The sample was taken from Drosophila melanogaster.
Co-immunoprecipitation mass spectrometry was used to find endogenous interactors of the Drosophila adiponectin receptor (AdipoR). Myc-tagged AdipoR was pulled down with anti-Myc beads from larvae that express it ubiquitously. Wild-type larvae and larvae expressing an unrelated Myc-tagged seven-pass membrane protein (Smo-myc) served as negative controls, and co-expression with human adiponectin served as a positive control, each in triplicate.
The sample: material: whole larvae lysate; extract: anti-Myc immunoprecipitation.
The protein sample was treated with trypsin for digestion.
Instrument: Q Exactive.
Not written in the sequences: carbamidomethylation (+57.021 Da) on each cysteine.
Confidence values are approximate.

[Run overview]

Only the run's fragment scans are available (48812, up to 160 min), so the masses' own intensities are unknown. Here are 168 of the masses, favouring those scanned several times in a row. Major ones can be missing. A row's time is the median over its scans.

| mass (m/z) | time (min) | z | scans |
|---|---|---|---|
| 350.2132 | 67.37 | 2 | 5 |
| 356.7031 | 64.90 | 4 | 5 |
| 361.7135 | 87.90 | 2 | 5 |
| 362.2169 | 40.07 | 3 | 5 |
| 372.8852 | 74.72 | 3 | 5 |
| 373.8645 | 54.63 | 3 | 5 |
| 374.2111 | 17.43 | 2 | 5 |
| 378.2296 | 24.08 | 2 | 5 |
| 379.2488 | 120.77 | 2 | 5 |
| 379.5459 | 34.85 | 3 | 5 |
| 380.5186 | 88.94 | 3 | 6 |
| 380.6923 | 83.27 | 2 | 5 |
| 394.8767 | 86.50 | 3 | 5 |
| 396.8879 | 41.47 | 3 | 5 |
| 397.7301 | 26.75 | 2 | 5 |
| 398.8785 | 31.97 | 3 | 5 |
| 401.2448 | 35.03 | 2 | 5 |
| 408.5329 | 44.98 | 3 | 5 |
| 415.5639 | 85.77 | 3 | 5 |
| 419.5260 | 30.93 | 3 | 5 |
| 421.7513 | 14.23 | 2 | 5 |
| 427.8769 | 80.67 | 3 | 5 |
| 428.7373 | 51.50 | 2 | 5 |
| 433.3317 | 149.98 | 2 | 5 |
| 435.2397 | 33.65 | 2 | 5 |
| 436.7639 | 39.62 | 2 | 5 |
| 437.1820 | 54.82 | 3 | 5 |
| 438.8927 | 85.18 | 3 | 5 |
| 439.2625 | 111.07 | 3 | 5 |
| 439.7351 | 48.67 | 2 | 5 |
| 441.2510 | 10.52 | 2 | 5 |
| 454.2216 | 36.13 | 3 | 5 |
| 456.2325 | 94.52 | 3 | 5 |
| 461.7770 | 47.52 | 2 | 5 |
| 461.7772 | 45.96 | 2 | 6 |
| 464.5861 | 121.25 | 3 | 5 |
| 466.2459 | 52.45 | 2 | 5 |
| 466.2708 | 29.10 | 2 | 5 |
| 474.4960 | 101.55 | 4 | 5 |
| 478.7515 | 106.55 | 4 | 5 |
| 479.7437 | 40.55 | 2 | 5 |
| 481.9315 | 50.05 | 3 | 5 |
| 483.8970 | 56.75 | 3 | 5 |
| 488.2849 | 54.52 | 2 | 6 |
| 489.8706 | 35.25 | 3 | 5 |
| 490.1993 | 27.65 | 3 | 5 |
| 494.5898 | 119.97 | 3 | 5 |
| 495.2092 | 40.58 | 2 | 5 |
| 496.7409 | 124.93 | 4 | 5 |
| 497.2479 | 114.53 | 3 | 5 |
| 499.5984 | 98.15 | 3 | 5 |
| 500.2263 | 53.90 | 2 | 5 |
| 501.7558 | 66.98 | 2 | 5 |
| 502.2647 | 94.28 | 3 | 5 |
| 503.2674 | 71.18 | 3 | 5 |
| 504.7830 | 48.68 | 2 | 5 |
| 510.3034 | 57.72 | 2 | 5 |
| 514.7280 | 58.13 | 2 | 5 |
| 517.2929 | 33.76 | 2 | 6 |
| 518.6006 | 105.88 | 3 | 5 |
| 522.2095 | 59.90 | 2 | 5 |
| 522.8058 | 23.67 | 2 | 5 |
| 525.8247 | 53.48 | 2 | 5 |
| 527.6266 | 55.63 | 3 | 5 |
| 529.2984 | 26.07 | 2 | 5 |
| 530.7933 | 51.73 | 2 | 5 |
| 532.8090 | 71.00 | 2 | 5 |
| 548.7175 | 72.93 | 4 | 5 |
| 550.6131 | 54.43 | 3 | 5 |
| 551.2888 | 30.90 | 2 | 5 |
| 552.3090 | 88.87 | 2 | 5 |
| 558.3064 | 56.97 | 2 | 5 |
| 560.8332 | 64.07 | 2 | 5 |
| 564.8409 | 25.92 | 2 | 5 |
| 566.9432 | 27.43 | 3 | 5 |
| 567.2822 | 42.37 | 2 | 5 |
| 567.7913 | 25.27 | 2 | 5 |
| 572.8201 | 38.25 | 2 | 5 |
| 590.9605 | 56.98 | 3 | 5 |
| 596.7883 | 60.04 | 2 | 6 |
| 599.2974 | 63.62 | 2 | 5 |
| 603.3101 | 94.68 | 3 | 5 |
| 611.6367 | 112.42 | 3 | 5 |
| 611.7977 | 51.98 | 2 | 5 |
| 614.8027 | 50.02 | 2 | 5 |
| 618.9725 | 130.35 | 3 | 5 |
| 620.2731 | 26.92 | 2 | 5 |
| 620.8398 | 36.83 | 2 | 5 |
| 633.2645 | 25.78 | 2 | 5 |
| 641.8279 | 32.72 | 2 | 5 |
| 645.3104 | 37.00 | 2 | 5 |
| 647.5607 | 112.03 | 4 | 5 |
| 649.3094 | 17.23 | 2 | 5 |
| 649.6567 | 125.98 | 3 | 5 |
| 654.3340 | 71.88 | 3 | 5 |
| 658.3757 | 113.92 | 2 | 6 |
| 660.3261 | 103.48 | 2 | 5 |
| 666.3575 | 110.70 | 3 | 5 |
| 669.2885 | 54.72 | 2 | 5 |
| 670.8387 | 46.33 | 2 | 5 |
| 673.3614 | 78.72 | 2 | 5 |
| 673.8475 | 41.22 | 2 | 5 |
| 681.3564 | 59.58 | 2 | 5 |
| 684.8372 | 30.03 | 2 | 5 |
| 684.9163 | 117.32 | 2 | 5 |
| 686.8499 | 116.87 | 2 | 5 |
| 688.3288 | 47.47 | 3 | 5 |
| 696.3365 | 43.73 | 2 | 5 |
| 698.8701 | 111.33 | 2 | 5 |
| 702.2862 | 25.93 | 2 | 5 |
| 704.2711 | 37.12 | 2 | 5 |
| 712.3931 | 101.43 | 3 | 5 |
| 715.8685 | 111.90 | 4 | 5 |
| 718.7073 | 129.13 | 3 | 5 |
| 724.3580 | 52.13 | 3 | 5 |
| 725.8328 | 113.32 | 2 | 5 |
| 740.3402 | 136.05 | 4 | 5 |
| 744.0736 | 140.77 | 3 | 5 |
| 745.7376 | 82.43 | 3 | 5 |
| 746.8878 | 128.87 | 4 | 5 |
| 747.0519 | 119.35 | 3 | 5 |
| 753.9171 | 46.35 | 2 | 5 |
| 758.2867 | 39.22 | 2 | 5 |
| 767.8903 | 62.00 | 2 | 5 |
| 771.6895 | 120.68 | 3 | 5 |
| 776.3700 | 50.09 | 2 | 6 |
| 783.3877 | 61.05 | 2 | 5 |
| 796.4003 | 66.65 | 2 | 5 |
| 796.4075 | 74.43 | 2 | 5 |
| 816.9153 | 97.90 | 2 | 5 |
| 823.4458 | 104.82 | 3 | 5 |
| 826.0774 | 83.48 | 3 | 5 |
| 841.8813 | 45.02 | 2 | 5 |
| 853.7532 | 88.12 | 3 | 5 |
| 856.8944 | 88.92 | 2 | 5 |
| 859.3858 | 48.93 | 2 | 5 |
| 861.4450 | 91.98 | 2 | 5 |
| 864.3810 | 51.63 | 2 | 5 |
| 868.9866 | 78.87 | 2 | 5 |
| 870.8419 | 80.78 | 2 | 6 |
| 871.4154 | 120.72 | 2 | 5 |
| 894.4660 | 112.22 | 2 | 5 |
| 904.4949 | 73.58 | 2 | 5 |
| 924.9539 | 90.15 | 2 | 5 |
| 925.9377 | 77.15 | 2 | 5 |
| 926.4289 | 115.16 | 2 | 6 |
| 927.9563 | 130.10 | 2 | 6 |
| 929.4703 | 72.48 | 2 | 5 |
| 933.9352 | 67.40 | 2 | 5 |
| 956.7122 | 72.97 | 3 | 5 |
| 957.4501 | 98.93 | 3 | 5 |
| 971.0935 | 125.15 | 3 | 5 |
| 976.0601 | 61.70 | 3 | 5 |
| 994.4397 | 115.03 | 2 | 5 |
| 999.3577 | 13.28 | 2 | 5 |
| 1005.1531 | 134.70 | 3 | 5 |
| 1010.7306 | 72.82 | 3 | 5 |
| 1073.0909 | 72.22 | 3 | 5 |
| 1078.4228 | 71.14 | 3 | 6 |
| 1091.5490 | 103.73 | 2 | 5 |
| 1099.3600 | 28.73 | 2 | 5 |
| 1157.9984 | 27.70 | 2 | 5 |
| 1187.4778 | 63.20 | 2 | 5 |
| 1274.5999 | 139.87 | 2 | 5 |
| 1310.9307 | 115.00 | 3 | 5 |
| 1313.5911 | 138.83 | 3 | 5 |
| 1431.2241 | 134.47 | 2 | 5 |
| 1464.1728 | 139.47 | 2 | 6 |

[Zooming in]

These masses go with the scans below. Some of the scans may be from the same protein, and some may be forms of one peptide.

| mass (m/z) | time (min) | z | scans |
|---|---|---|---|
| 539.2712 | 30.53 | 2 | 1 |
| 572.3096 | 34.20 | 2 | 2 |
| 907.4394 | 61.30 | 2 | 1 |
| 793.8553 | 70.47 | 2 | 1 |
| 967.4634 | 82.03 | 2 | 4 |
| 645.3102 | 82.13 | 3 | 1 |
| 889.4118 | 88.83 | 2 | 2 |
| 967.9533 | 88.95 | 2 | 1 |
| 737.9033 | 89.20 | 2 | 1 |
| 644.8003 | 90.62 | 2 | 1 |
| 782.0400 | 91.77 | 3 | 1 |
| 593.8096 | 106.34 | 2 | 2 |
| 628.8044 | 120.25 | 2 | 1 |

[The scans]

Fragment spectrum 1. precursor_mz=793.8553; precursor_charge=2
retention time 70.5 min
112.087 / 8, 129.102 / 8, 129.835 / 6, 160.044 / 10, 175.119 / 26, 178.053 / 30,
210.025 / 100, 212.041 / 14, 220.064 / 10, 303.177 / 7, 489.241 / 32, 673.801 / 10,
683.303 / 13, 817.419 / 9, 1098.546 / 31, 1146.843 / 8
Fragment annotation: no assignments
Call: unidentified

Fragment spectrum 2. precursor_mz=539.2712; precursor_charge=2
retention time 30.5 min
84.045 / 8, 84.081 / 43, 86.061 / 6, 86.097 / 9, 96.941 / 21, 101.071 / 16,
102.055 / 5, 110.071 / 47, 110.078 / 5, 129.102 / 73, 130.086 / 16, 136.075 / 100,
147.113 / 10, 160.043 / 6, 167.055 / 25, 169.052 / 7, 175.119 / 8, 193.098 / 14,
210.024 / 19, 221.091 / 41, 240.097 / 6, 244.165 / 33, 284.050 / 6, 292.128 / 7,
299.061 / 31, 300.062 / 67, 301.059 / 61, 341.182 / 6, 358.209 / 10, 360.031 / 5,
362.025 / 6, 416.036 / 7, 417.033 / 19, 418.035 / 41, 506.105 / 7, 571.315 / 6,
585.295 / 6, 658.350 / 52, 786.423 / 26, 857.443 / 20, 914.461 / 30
Fragment annotation: y1 at 147.113, y2 at 244.165, y3 at 358.209, y5 at 571.315, y6 at 658.350, y8 at 857.443, y9 at 914.461, b2 at 221.091, b3 at 292.128, y1-H2O at 129.102, y1-NH3 at 130.086, y3-NH3 at 341.182, a2 at 193.098, immonium Q-NH3 at 84.045, immonium K-NH3 at 84.081, immonium Q at 101.071, immonium Y at 136.075
Call: YGAQSNVNPK
Posterior probability: 99%
From: Large ribosomal subunit protein mL64 (CRIF, Q9VP13)

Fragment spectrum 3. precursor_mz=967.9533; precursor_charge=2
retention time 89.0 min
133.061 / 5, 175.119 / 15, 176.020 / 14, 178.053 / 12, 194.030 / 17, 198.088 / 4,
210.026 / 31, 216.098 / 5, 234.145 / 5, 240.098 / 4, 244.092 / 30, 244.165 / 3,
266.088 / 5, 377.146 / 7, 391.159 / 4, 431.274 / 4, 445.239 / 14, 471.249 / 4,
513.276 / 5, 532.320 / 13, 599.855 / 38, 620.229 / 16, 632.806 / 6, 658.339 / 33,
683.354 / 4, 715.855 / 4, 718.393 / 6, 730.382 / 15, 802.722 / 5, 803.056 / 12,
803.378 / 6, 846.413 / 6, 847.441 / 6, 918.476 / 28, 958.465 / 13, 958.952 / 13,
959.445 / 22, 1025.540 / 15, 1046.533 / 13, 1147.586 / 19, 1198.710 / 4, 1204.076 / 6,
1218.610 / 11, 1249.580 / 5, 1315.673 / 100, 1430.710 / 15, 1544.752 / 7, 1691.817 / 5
Fragment annotation: y1 at 175.119, y3 at 431.274, y4 at 532.320, y5 at 718.393, y6 at 847.441, y7 at 918.476, y8 at 1046.533, y9 at 1147.586, y10 at 1218.610, y11 at 1315.673, y11++ at 658.339, y12 at 1430.710, y12++ at 715.855, y13 at 1544.752, y14 at 1691.817, y14++ at 846.413, b2 at 244.092, b3 at 391.159, b5 at 620.229, a2 at 216.098, precursor-H2O++ at 958.952, precursor-NH3++ at 959.445, int. FND at 377.146
Call: N(+0.98)QFNDPATQAEWTQKR
Posterior probability: 85%
Close rivals: NQ(+0.98)FNDPATQAEWTQKR - 10%
Same sequence; the site is what is uncertain.
From: Zipper, isoform I (zip, A0A0B4K7Q4)

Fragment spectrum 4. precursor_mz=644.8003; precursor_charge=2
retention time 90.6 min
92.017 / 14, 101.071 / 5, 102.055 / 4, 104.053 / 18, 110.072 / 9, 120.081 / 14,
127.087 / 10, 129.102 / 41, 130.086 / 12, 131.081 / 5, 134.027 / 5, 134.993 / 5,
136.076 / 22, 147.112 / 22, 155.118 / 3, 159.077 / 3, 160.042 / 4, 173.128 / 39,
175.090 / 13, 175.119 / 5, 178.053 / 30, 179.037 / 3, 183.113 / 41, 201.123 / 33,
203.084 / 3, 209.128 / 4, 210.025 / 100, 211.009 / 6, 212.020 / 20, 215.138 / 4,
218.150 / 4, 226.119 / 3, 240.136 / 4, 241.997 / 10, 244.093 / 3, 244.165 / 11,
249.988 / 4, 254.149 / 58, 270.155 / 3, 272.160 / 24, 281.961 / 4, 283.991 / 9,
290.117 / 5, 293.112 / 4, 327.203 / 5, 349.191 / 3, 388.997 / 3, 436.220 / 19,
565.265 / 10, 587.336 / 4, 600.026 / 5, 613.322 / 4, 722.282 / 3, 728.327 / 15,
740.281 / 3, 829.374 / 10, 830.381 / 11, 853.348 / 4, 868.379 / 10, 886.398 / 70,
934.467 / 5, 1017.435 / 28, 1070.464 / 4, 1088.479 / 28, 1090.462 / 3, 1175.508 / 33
Fragment annotation: y1 at 147.112, y2 at 218.150, y3 at 349.191, y4 at 436.220, y5 at 565.265, y6 at 728.327, y7 at 829.374, y8 at 886.398, y9 at 1017.435, y10 at 1088.479, y11 at 1175.508, b2 at 201.123, b3 at 272.160, y1-H2O at 129.102, y1-NH3 at 130.086, y8-H2O at 868.379, y10-H2O at 1070.464, b2-H2O at 183.113, b3-H2O at 254.149, a2 at 173.128, a3 at 244.165, int. SA-CO at 131.081, int. SA at 159.077, int. AM-CO at 175.090, int. AM at 203.084, int. SAM at 290.117, int. YE at 293.112, immonium E at 102.055, immonium M at 104.053, immonium Y at 136.076
Call: ISAMGTYESMAK
Posterior probability: 99%
From: Multidrug resistance protein 5, isoform E (Mrp5, A0A0B4KGI0)

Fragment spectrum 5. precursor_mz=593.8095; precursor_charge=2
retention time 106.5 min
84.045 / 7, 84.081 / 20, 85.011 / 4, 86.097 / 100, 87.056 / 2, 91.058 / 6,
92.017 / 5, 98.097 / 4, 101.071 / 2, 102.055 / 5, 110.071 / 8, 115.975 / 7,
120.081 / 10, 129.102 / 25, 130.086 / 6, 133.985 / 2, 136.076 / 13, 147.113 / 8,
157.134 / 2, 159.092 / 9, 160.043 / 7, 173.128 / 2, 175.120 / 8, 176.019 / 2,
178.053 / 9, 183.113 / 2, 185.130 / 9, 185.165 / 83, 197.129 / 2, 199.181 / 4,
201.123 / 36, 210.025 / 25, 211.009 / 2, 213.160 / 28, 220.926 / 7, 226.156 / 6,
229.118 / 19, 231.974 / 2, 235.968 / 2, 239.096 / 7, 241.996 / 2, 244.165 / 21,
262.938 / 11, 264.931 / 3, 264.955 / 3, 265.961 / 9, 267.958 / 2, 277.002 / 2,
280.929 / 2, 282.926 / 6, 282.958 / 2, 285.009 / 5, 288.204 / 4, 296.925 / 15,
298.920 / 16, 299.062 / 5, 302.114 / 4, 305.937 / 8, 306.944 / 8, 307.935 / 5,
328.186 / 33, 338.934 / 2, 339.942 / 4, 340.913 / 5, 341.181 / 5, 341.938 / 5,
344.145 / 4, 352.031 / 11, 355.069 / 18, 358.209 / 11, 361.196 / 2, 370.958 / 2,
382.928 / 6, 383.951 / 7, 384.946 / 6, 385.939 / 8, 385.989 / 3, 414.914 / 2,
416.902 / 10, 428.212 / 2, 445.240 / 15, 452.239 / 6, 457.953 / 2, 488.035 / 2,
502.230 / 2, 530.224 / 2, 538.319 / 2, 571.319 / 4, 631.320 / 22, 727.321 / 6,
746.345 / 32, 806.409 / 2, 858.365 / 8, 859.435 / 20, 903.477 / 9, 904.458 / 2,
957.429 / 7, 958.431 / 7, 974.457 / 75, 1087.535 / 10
Fragment annotation: y1 at 147.113, y2 at 244.165, y3 at 358.209, y4 at 445.240, y5 at 631.320, y6 at 746.345, y7 at 859.435, y8 at 974.457, y9 at 1087.535, b2 at 213.160, b3 at 328.186, y1-H2O at 129.102, y1-NH3 at 130.086, y2-H2O at 226.156, y3-NH3 at 341.181, y4-NH3 at 428.212, y8-NH3 at 957.429, a2 at 185.165, int. LD-CO at 201.123, int. LD at 229.118, int. DW at 302.114, int. DID at 344.145, int. IDWS at 502.230, int. DIDW at 530.224, immonium K-NH3 at 84.081, immonium L/I at 86.097, immonium N at 87.056, immonium W at 159.092, y8-NH3 isotope at 958.431
Call: VLDIDWSNPK
Posterior probability: 99%
From: Ribosome biogenesis protein WDR12 homolog (CG6724, Q9VKQ3)

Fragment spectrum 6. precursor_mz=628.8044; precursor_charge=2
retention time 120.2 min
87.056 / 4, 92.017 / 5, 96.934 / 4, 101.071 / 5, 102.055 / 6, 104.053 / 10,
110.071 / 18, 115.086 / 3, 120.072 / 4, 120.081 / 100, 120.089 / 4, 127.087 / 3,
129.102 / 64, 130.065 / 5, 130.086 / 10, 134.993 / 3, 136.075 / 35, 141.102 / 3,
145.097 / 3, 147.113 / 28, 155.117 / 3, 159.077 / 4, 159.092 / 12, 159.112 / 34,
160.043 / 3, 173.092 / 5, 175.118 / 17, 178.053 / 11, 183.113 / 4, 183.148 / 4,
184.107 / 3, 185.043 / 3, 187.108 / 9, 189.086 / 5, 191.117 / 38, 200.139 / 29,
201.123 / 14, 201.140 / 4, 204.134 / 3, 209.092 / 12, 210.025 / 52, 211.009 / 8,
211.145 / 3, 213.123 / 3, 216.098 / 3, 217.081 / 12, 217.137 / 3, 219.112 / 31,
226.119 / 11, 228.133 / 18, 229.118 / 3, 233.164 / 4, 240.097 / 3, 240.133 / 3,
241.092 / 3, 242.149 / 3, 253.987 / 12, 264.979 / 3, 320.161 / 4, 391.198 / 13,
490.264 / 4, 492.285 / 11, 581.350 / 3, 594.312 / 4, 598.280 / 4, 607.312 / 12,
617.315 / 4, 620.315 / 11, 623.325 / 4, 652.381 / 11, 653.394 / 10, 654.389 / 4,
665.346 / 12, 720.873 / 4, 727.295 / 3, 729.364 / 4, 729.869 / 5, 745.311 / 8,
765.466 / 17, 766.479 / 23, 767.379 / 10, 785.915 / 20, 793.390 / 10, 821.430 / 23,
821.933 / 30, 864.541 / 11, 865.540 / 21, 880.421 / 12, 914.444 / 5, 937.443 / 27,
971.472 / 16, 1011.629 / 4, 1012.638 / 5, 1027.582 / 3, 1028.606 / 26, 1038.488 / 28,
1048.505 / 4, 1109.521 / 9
Fragment annotation: y1 at 147.113, y4 at 492.285, y5 at 607.312, y6 at 793.390, y7 at 880.421, y8 at 937.443, y9 at 1038.488, y10 at 1109.521, b2 at 219.112, b3 at 320.161, y1-H2O at 129.102, y1-NH3 at 130.086, a2 at 191.117, immonium M at 104.053, immonium F at 120.081, immonium W at 159.092
Call: FATGSWDTMLK
Posterior probability: 99%
From: Ribosome biogenesis protein WDR12 homolog (CG6724, Q9VKQ3)
Probably mixed in: NLYVIAVHGIR/2 at m/z 627.87, with y1 at 175.118, b2 at 228.133, b3 at 391.198, b4 at 490.264, y5 at 581.350, y8 at 864.541

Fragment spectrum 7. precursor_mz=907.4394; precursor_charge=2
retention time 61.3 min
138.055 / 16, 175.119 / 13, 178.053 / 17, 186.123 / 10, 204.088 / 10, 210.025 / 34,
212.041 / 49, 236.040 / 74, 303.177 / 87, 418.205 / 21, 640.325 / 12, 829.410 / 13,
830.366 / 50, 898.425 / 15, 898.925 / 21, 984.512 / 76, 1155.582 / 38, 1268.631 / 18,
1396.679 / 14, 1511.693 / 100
Fragment annotation: y1 at 175.119, y2 at 303.177, y3 at 418.205, y7 at 830.366, b9 at 984.512, b13 at 1396.679, b14 at 1511.693, a2 at 186.123, precursor-H2O++ at 898.425, precursor-NH3++ at 898.925
Call: NVPTSTLRDPEADDQR
Posterior probability: 90%
From: Cytochrome b-c1 complex subunit Rieske, mitochondrial (RFeSP, Q9VQ29)

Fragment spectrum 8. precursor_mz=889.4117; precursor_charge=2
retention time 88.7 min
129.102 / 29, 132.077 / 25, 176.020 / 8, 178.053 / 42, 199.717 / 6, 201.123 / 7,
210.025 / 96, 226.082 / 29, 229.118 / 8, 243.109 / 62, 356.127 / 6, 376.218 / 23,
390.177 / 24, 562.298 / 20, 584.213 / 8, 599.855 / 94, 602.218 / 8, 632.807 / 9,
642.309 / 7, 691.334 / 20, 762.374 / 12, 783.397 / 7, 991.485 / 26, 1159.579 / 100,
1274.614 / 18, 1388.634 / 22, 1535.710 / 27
Fragment annotation: y3 at 376.218, y4 at 562.298, y5 at 691.334, y6 at 762.374, y8 at 991.485, y10 at 1159.579, y11 at 1274.614, y12 at 1388.634, y13 at 1535.710, b2 at 243.109, b3 at 390.177, y1-H2O at 129.102, b2-NH3 at 226.082, b5-NH3 at 602.218
Call: NQFNDPATQAEWTQK
Posterior probability: 99%
From: Zipper, isoform I (zip, A0A0B4K7Q4)

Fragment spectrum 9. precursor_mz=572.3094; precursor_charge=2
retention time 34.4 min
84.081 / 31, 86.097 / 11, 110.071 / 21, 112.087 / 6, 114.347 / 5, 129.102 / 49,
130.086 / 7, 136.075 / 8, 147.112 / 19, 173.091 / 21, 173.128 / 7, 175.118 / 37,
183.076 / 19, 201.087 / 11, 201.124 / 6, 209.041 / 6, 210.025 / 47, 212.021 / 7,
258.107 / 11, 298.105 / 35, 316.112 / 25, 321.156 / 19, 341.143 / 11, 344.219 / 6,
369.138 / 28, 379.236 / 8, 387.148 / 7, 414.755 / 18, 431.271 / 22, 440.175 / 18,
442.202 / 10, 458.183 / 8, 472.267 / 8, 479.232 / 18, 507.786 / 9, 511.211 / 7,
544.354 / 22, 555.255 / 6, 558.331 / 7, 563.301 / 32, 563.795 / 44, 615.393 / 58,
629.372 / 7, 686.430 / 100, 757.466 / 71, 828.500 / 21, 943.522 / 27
Fragment annotation: y1 at 147.112, y3 at 431.271, y4 at 544.354, y5 at 615.393, y6 at 686.430, y7 at 757.466, y7++ at 379.236, y8 at 828.500, y8++ at 414.755, y9 at 943.522, y9++ at 472.267, y10++ at 507.786, b2 at 201.087, b3 at 316.112, b4 at 387.148, b5 at 458.183, y1-H2O at 129.102, y1-NH3 at 130.086, b2-H2O at 183.076, b3-H2O at 298.105, b4-H2O at 369.138, b5-H2O at 440.175, b6-H2O at 511.211, a2 at 173.091, precursor-H2O++ at 563.301, precursor-NH3++ at 563.795, int. ADA at 258.107, immonium K-NH3 at 84.081, immonium L/I at 86.097, immonium R-NH3 at 112.087
Call: EADAAAAIQRK
Posterior probability: 99%
From: Large ribosomal subunit protein mL64 (CRIF, Q9VP13)

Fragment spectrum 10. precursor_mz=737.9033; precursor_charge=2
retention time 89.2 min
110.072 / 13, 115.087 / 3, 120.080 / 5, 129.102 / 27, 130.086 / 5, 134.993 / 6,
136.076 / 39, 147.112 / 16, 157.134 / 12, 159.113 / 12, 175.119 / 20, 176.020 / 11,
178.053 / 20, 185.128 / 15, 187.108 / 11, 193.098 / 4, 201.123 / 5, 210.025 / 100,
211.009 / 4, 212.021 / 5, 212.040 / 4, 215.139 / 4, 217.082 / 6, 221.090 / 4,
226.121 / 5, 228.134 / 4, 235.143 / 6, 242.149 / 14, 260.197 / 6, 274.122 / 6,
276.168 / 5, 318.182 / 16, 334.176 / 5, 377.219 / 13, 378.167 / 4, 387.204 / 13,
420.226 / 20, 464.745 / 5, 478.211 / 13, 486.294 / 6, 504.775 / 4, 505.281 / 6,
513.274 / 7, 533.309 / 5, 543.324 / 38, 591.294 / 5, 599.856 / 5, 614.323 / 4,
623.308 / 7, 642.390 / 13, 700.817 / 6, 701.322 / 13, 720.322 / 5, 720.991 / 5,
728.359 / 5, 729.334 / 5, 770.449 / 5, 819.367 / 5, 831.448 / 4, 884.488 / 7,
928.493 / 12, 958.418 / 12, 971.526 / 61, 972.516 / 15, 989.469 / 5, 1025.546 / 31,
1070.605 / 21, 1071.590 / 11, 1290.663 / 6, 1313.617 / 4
Fragment annotation: y1 at 175.119, y2 at 276.168, y5 at 543.324, y6 at 642.390, y7 at 770.449, y8 at 884.488, y9 at 971.526, y10 at 1070.605, y12 at 1290.663, b2 at 185.128, b3 at 242.149, y7-NH3++ at 377.219, b4-H2O at 387.204, a2 at 157.134, int. LGY at 334.176, immonium Y at 136.076
Call: ALGYVSNQVPAVTR
Posterior probability: 99%
From: SD06427p (CG9799, Q960D6)

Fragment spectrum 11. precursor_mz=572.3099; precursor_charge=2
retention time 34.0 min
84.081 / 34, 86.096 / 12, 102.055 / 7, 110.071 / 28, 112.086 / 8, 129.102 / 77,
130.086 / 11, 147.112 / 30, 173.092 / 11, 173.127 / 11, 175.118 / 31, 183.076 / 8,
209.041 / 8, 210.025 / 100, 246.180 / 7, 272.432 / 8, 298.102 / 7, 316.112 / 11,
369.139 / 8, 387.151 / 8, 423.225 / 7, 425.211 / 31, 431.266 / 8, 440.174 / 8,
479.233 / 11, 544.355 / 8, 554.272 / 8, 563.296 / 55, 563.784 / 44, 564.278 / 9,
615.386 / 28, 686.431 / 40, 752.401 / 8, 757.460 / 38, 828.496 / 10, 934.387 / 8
Same precursor as scan 9 and at about the same time. Shared peaks include that scan's b4, y1, y3, y4, y5, y6, y7 and y8.
Fragment annotation: y1 at 147.112, y3 at 431.266, y4 at 544.355, y5 at 615.386, y6 at 686.431, y7 at 757.460, y8 at 828.496, b3 at 316.112, b4 at 387.151, y1-H2O at 129.102, y1-NH3 at 130.086, b2-H2O at 183.076, b3-H2O at 298.102, b4-H2O at 369.139, b5-H2O at 440.174, a1 at 102.055, a2 at 173.092, precursor-H2O++ at 563.296, precursor-NH3++ at 563.784, immonium K-NH3 at 84.081, immonium L/I at 86.096, immonium R-NH3 at 112.086
Call: EADAAAAIQRK
Posterior probability: 99%
From: Large ribosomal subunit protein mL64 (CRIF, Q9VP13)

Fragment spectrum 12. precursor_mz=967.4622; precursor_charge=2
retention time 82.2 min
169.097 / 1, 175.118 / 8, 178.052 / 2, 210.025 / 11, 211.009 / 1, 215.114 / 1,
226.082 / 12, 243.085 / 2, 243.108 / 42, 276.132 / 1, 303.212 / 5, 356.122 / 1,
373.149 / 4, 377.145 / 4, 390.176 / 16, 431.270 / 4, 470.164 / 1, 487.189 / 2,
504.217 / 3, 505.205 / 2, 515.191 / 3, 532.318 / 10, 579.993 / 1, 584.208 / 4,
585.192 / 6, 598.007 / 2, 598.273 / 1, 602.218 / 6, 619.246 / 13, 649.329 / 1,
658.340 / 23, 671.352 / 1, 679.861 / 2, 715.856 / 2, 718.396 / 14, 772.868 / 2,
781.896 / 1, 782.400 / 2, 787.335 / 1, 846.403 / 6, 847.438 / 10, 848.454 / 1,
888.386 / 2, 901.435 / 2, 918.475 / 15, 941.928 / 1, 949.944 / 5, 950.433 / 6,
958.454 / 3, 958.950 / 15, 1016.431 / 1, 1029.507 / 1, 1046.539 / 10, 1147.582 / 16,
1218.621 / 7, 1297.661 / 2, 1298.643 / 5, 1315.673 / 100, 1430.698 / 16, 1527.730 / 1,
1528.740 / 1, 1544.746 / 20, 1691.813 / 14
Against scan 3, the neutral mass is about 0.98 Da lighter. Recurring here: scan 3's y10, y11, y11++, y12, y12++, y13, y14 and y14++. Moved by the same mass: scan 3's b2 to 243.108, b3 to 390.176, b5 to 619.246.
Fragment annotation: y1 at 175.118, y2 at 303.212, y3 at 431.270, y4 at 532.318, y5 at 718.396, y6 at 847.438, y7 at 918.475, y8 at 1046.539, y9 at 1147.582, y10 at 1218.621, y11 at 1315.673, y11++ at 658.340, y12 at 1430.698, y12++ at 715.856, y13 at 1544.746, y13++ at 772.868, y14 at 1691.813, y14++ at 846.403, b2 at 243.108, b3 at 390.176, b4 at 504.217, b5 at 619.246, b7 at 787.335, b8 at 888.386, b9 at 1016.431, y8-NH3 at 1029.507, y11-H2O at 1297.661, y11-NH3 at 1298.643, y11-H2O++ at 649.329, y13-NH3 at 1527.730, b2-NH3 at 226.082, b3-NH3 at 373.149, b4-NH3 at 487.189, b5-NH3 at 602.218, a2 at 215.114, precursor-H2O++ at 958.454, precursor-NH3++ at 958.950, int. PA at 169.097, int. QF at 276.132, int. FND at 377.145, int. QFND at 505.205, y13-NH3 isotope at 1528.740
Call: NQFNDPATQAEWTQKR
Posterior probability: 99%
From: Zipper, isoform I (zip, A0A0B4K7Q4)

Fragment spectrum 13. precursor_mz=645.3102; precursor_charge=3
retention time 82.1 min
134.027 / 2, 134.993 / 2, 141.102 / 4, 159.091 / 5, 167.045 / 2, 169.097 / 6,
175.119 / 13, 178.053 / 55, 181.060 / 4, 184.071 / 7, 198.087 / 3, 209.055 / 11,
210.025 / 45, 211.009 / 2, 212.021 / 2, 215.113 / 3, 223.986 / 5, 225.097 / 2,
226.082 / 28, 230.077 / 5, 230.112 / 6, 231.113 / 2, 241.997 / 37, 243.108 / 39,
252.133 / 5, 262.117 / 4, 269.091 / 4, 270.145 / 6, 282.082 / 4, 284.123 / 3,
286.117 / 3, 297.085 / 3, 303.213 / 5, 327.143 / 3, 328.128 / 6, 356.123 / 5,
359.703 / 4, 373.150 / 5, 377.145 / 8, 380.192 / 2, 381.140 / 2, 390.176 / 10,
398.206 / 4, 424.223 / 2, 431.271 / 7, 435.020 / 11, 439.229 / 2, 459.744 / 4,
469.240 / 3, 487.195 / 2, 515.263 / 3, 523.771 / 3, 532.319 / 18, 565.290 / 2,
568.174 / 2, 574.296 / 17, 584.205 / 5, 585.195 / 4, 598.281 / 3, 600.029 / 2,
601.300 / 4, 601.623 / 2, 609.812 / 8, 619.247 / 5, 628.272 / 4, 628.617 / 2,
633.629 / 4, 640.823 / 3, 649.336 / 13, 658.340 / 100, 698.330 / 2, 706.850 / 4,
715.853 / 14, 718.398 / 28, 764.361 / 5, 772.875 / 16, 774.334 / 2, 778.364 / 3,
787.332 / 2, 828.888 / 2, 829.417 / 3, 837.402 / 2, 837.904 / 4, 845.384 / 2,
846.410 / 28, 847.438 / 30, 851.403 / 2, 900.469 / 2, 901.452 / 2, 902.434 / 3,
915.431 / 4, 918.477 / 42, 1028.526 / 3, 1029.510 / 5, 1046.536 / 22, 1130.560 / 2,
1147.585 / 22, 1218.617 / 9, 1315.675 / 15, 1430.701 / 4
Same neutral mass as scan 12, in a different charge state and at about the same time. The peaks in common include that scan's y9, y10, y11, y11++, y12, y12++, y13++ and y14++.
Fragment annotation: y1 at 175.119, y2 at 303.213, y3 at 431.271, y4 at 532.319, y5 at 718.398, y5++ at 359.703, y6 at 847.438, y6++ at 424.223, y7 at 918.477, y7++ at 459.744, y8 at 1046.536, y8++ at 523.771, y9 at 1147.585, y9++ at 574.296, y10 at 1218.617, y10++ at 609.812, y11 at 1315.675, y11++ at 658.340, y12 at 1430.701, y12++ at 715.853, y13++ at 772.875, y14++ at 846.410, b2 at 243.108, b3 at 390.176, b5 at 619.247, b7 at 787.332, y7-H2O at 900.469, y7-NH3 at 901.452, y8-H2O at 1028.526, y8-NH3 at 1029.510, y8-NH3++ at 515.263, y9-NH3 at 1130.560, y9-H2O++ at 565.290, y10-NH3++ at 601.300, y11-H2O++ at 649.336, y12-H2O++ at 706.850, y13-NH3++ at 764.361, y14-H2O++ at 837.402, b2-H2O at 225.097, b2-NH3 at 226.082, b3-NH3 at 373.150, b4-NH3 at 487.195, a2 at 215.113, int. PA-CO at 141.102, int. PA at 169.097, int. ND at 230.077, int. TQ at 230.112, int. PAT-H2O at 252.133, int. FN at 262.117, int. PAT at 270.145, int. DPA at 284.123, int. FND at 377.145, int. PATQA at 469.240, int. PATQAE at 598.281, immonium W at 159.091
Call: NQFNDPATQAEWTQKR
Posterior probability: 99%
From: Zipper, isoform I (zip, A0A0B4K7Q4)

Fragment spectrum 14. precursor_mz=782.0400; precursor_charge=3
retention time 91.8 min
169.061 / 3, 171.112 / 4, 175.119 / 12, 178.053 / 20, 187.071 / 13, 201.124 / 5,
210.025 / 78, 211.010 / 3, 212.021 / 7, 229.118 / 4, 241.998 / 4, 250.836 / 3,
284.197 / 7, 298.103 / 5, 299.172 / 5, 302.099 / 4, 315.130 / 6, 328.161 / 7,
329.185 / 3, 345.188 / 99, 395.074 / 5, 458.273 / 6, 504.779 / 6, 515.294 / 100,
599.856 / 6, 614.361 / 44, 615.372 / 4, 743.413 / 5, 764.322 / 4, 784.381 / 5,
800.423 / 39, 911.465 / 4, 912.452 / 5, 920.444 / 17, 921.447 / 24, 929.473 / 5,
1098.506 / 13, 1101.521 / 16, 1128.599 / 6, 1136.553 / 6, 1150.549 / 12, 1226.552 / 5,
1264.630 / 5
Fragment annotation: no assignments
Call: unidentified

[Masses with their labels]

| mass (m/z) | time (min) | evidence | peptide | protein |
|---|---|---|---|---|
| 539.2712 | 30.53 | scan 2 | YGAQSNVNPK | CRIF |
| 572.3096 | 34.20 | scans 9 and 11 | EADAAAAIQRK | CRIF |
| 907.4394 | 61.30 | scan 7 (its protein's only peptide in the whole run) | NVPTSTLRDPEADDQR | RFeSP (rests on one peptide) |
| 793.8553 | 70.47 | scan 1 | no label | - |
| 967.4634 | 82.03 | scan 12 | NQFNDPATQAEWTQKR | zip |
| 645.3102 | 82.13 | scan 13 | NQFNDPATQAEWTQKR | zip |
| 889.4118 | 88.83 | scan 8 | NQFNDPATQAEWTQK | zip |
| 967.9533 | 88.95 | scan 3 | N(+0.98)QFNDPATQAEWTQKR (site uncertain) | zip |
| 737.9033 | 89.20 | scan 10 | ALGYVSNQVPAVTR | SD06427p (Q960D6) |
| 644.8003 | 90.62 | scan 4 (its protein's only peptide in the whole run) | ISAMGTYESMAK | Mrp5 (rests on one peptide) |
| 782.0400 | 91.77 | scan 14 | no label | - |
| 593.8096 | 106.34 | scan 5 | VLDIDWSNPK | CG6724 |
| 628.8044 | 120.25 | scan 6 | FATGSWDTMLK | CG6724 |

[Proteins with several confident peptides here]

- Scans 2, 9 and 11: 2 peptides of Large ribosomal subunit protein mL64 (CRIF, Q9VP13). These scans cover residues 87-96 and 163-173 of its 232 residues.
- Scans 3, 8, 12 and 13: 2 peptides of Zipper, isoform I (zip, A0A0B4K7Q4). These scans cover residues 65-80 of its 2024 residues.
- Scans 5 and 6: 2 peptides of Ribosome biogenesis protein WDR12 homolog (CG6724, Q9VKQ3). These scans cover residues 209-219 and 384-393 of its 420 residues.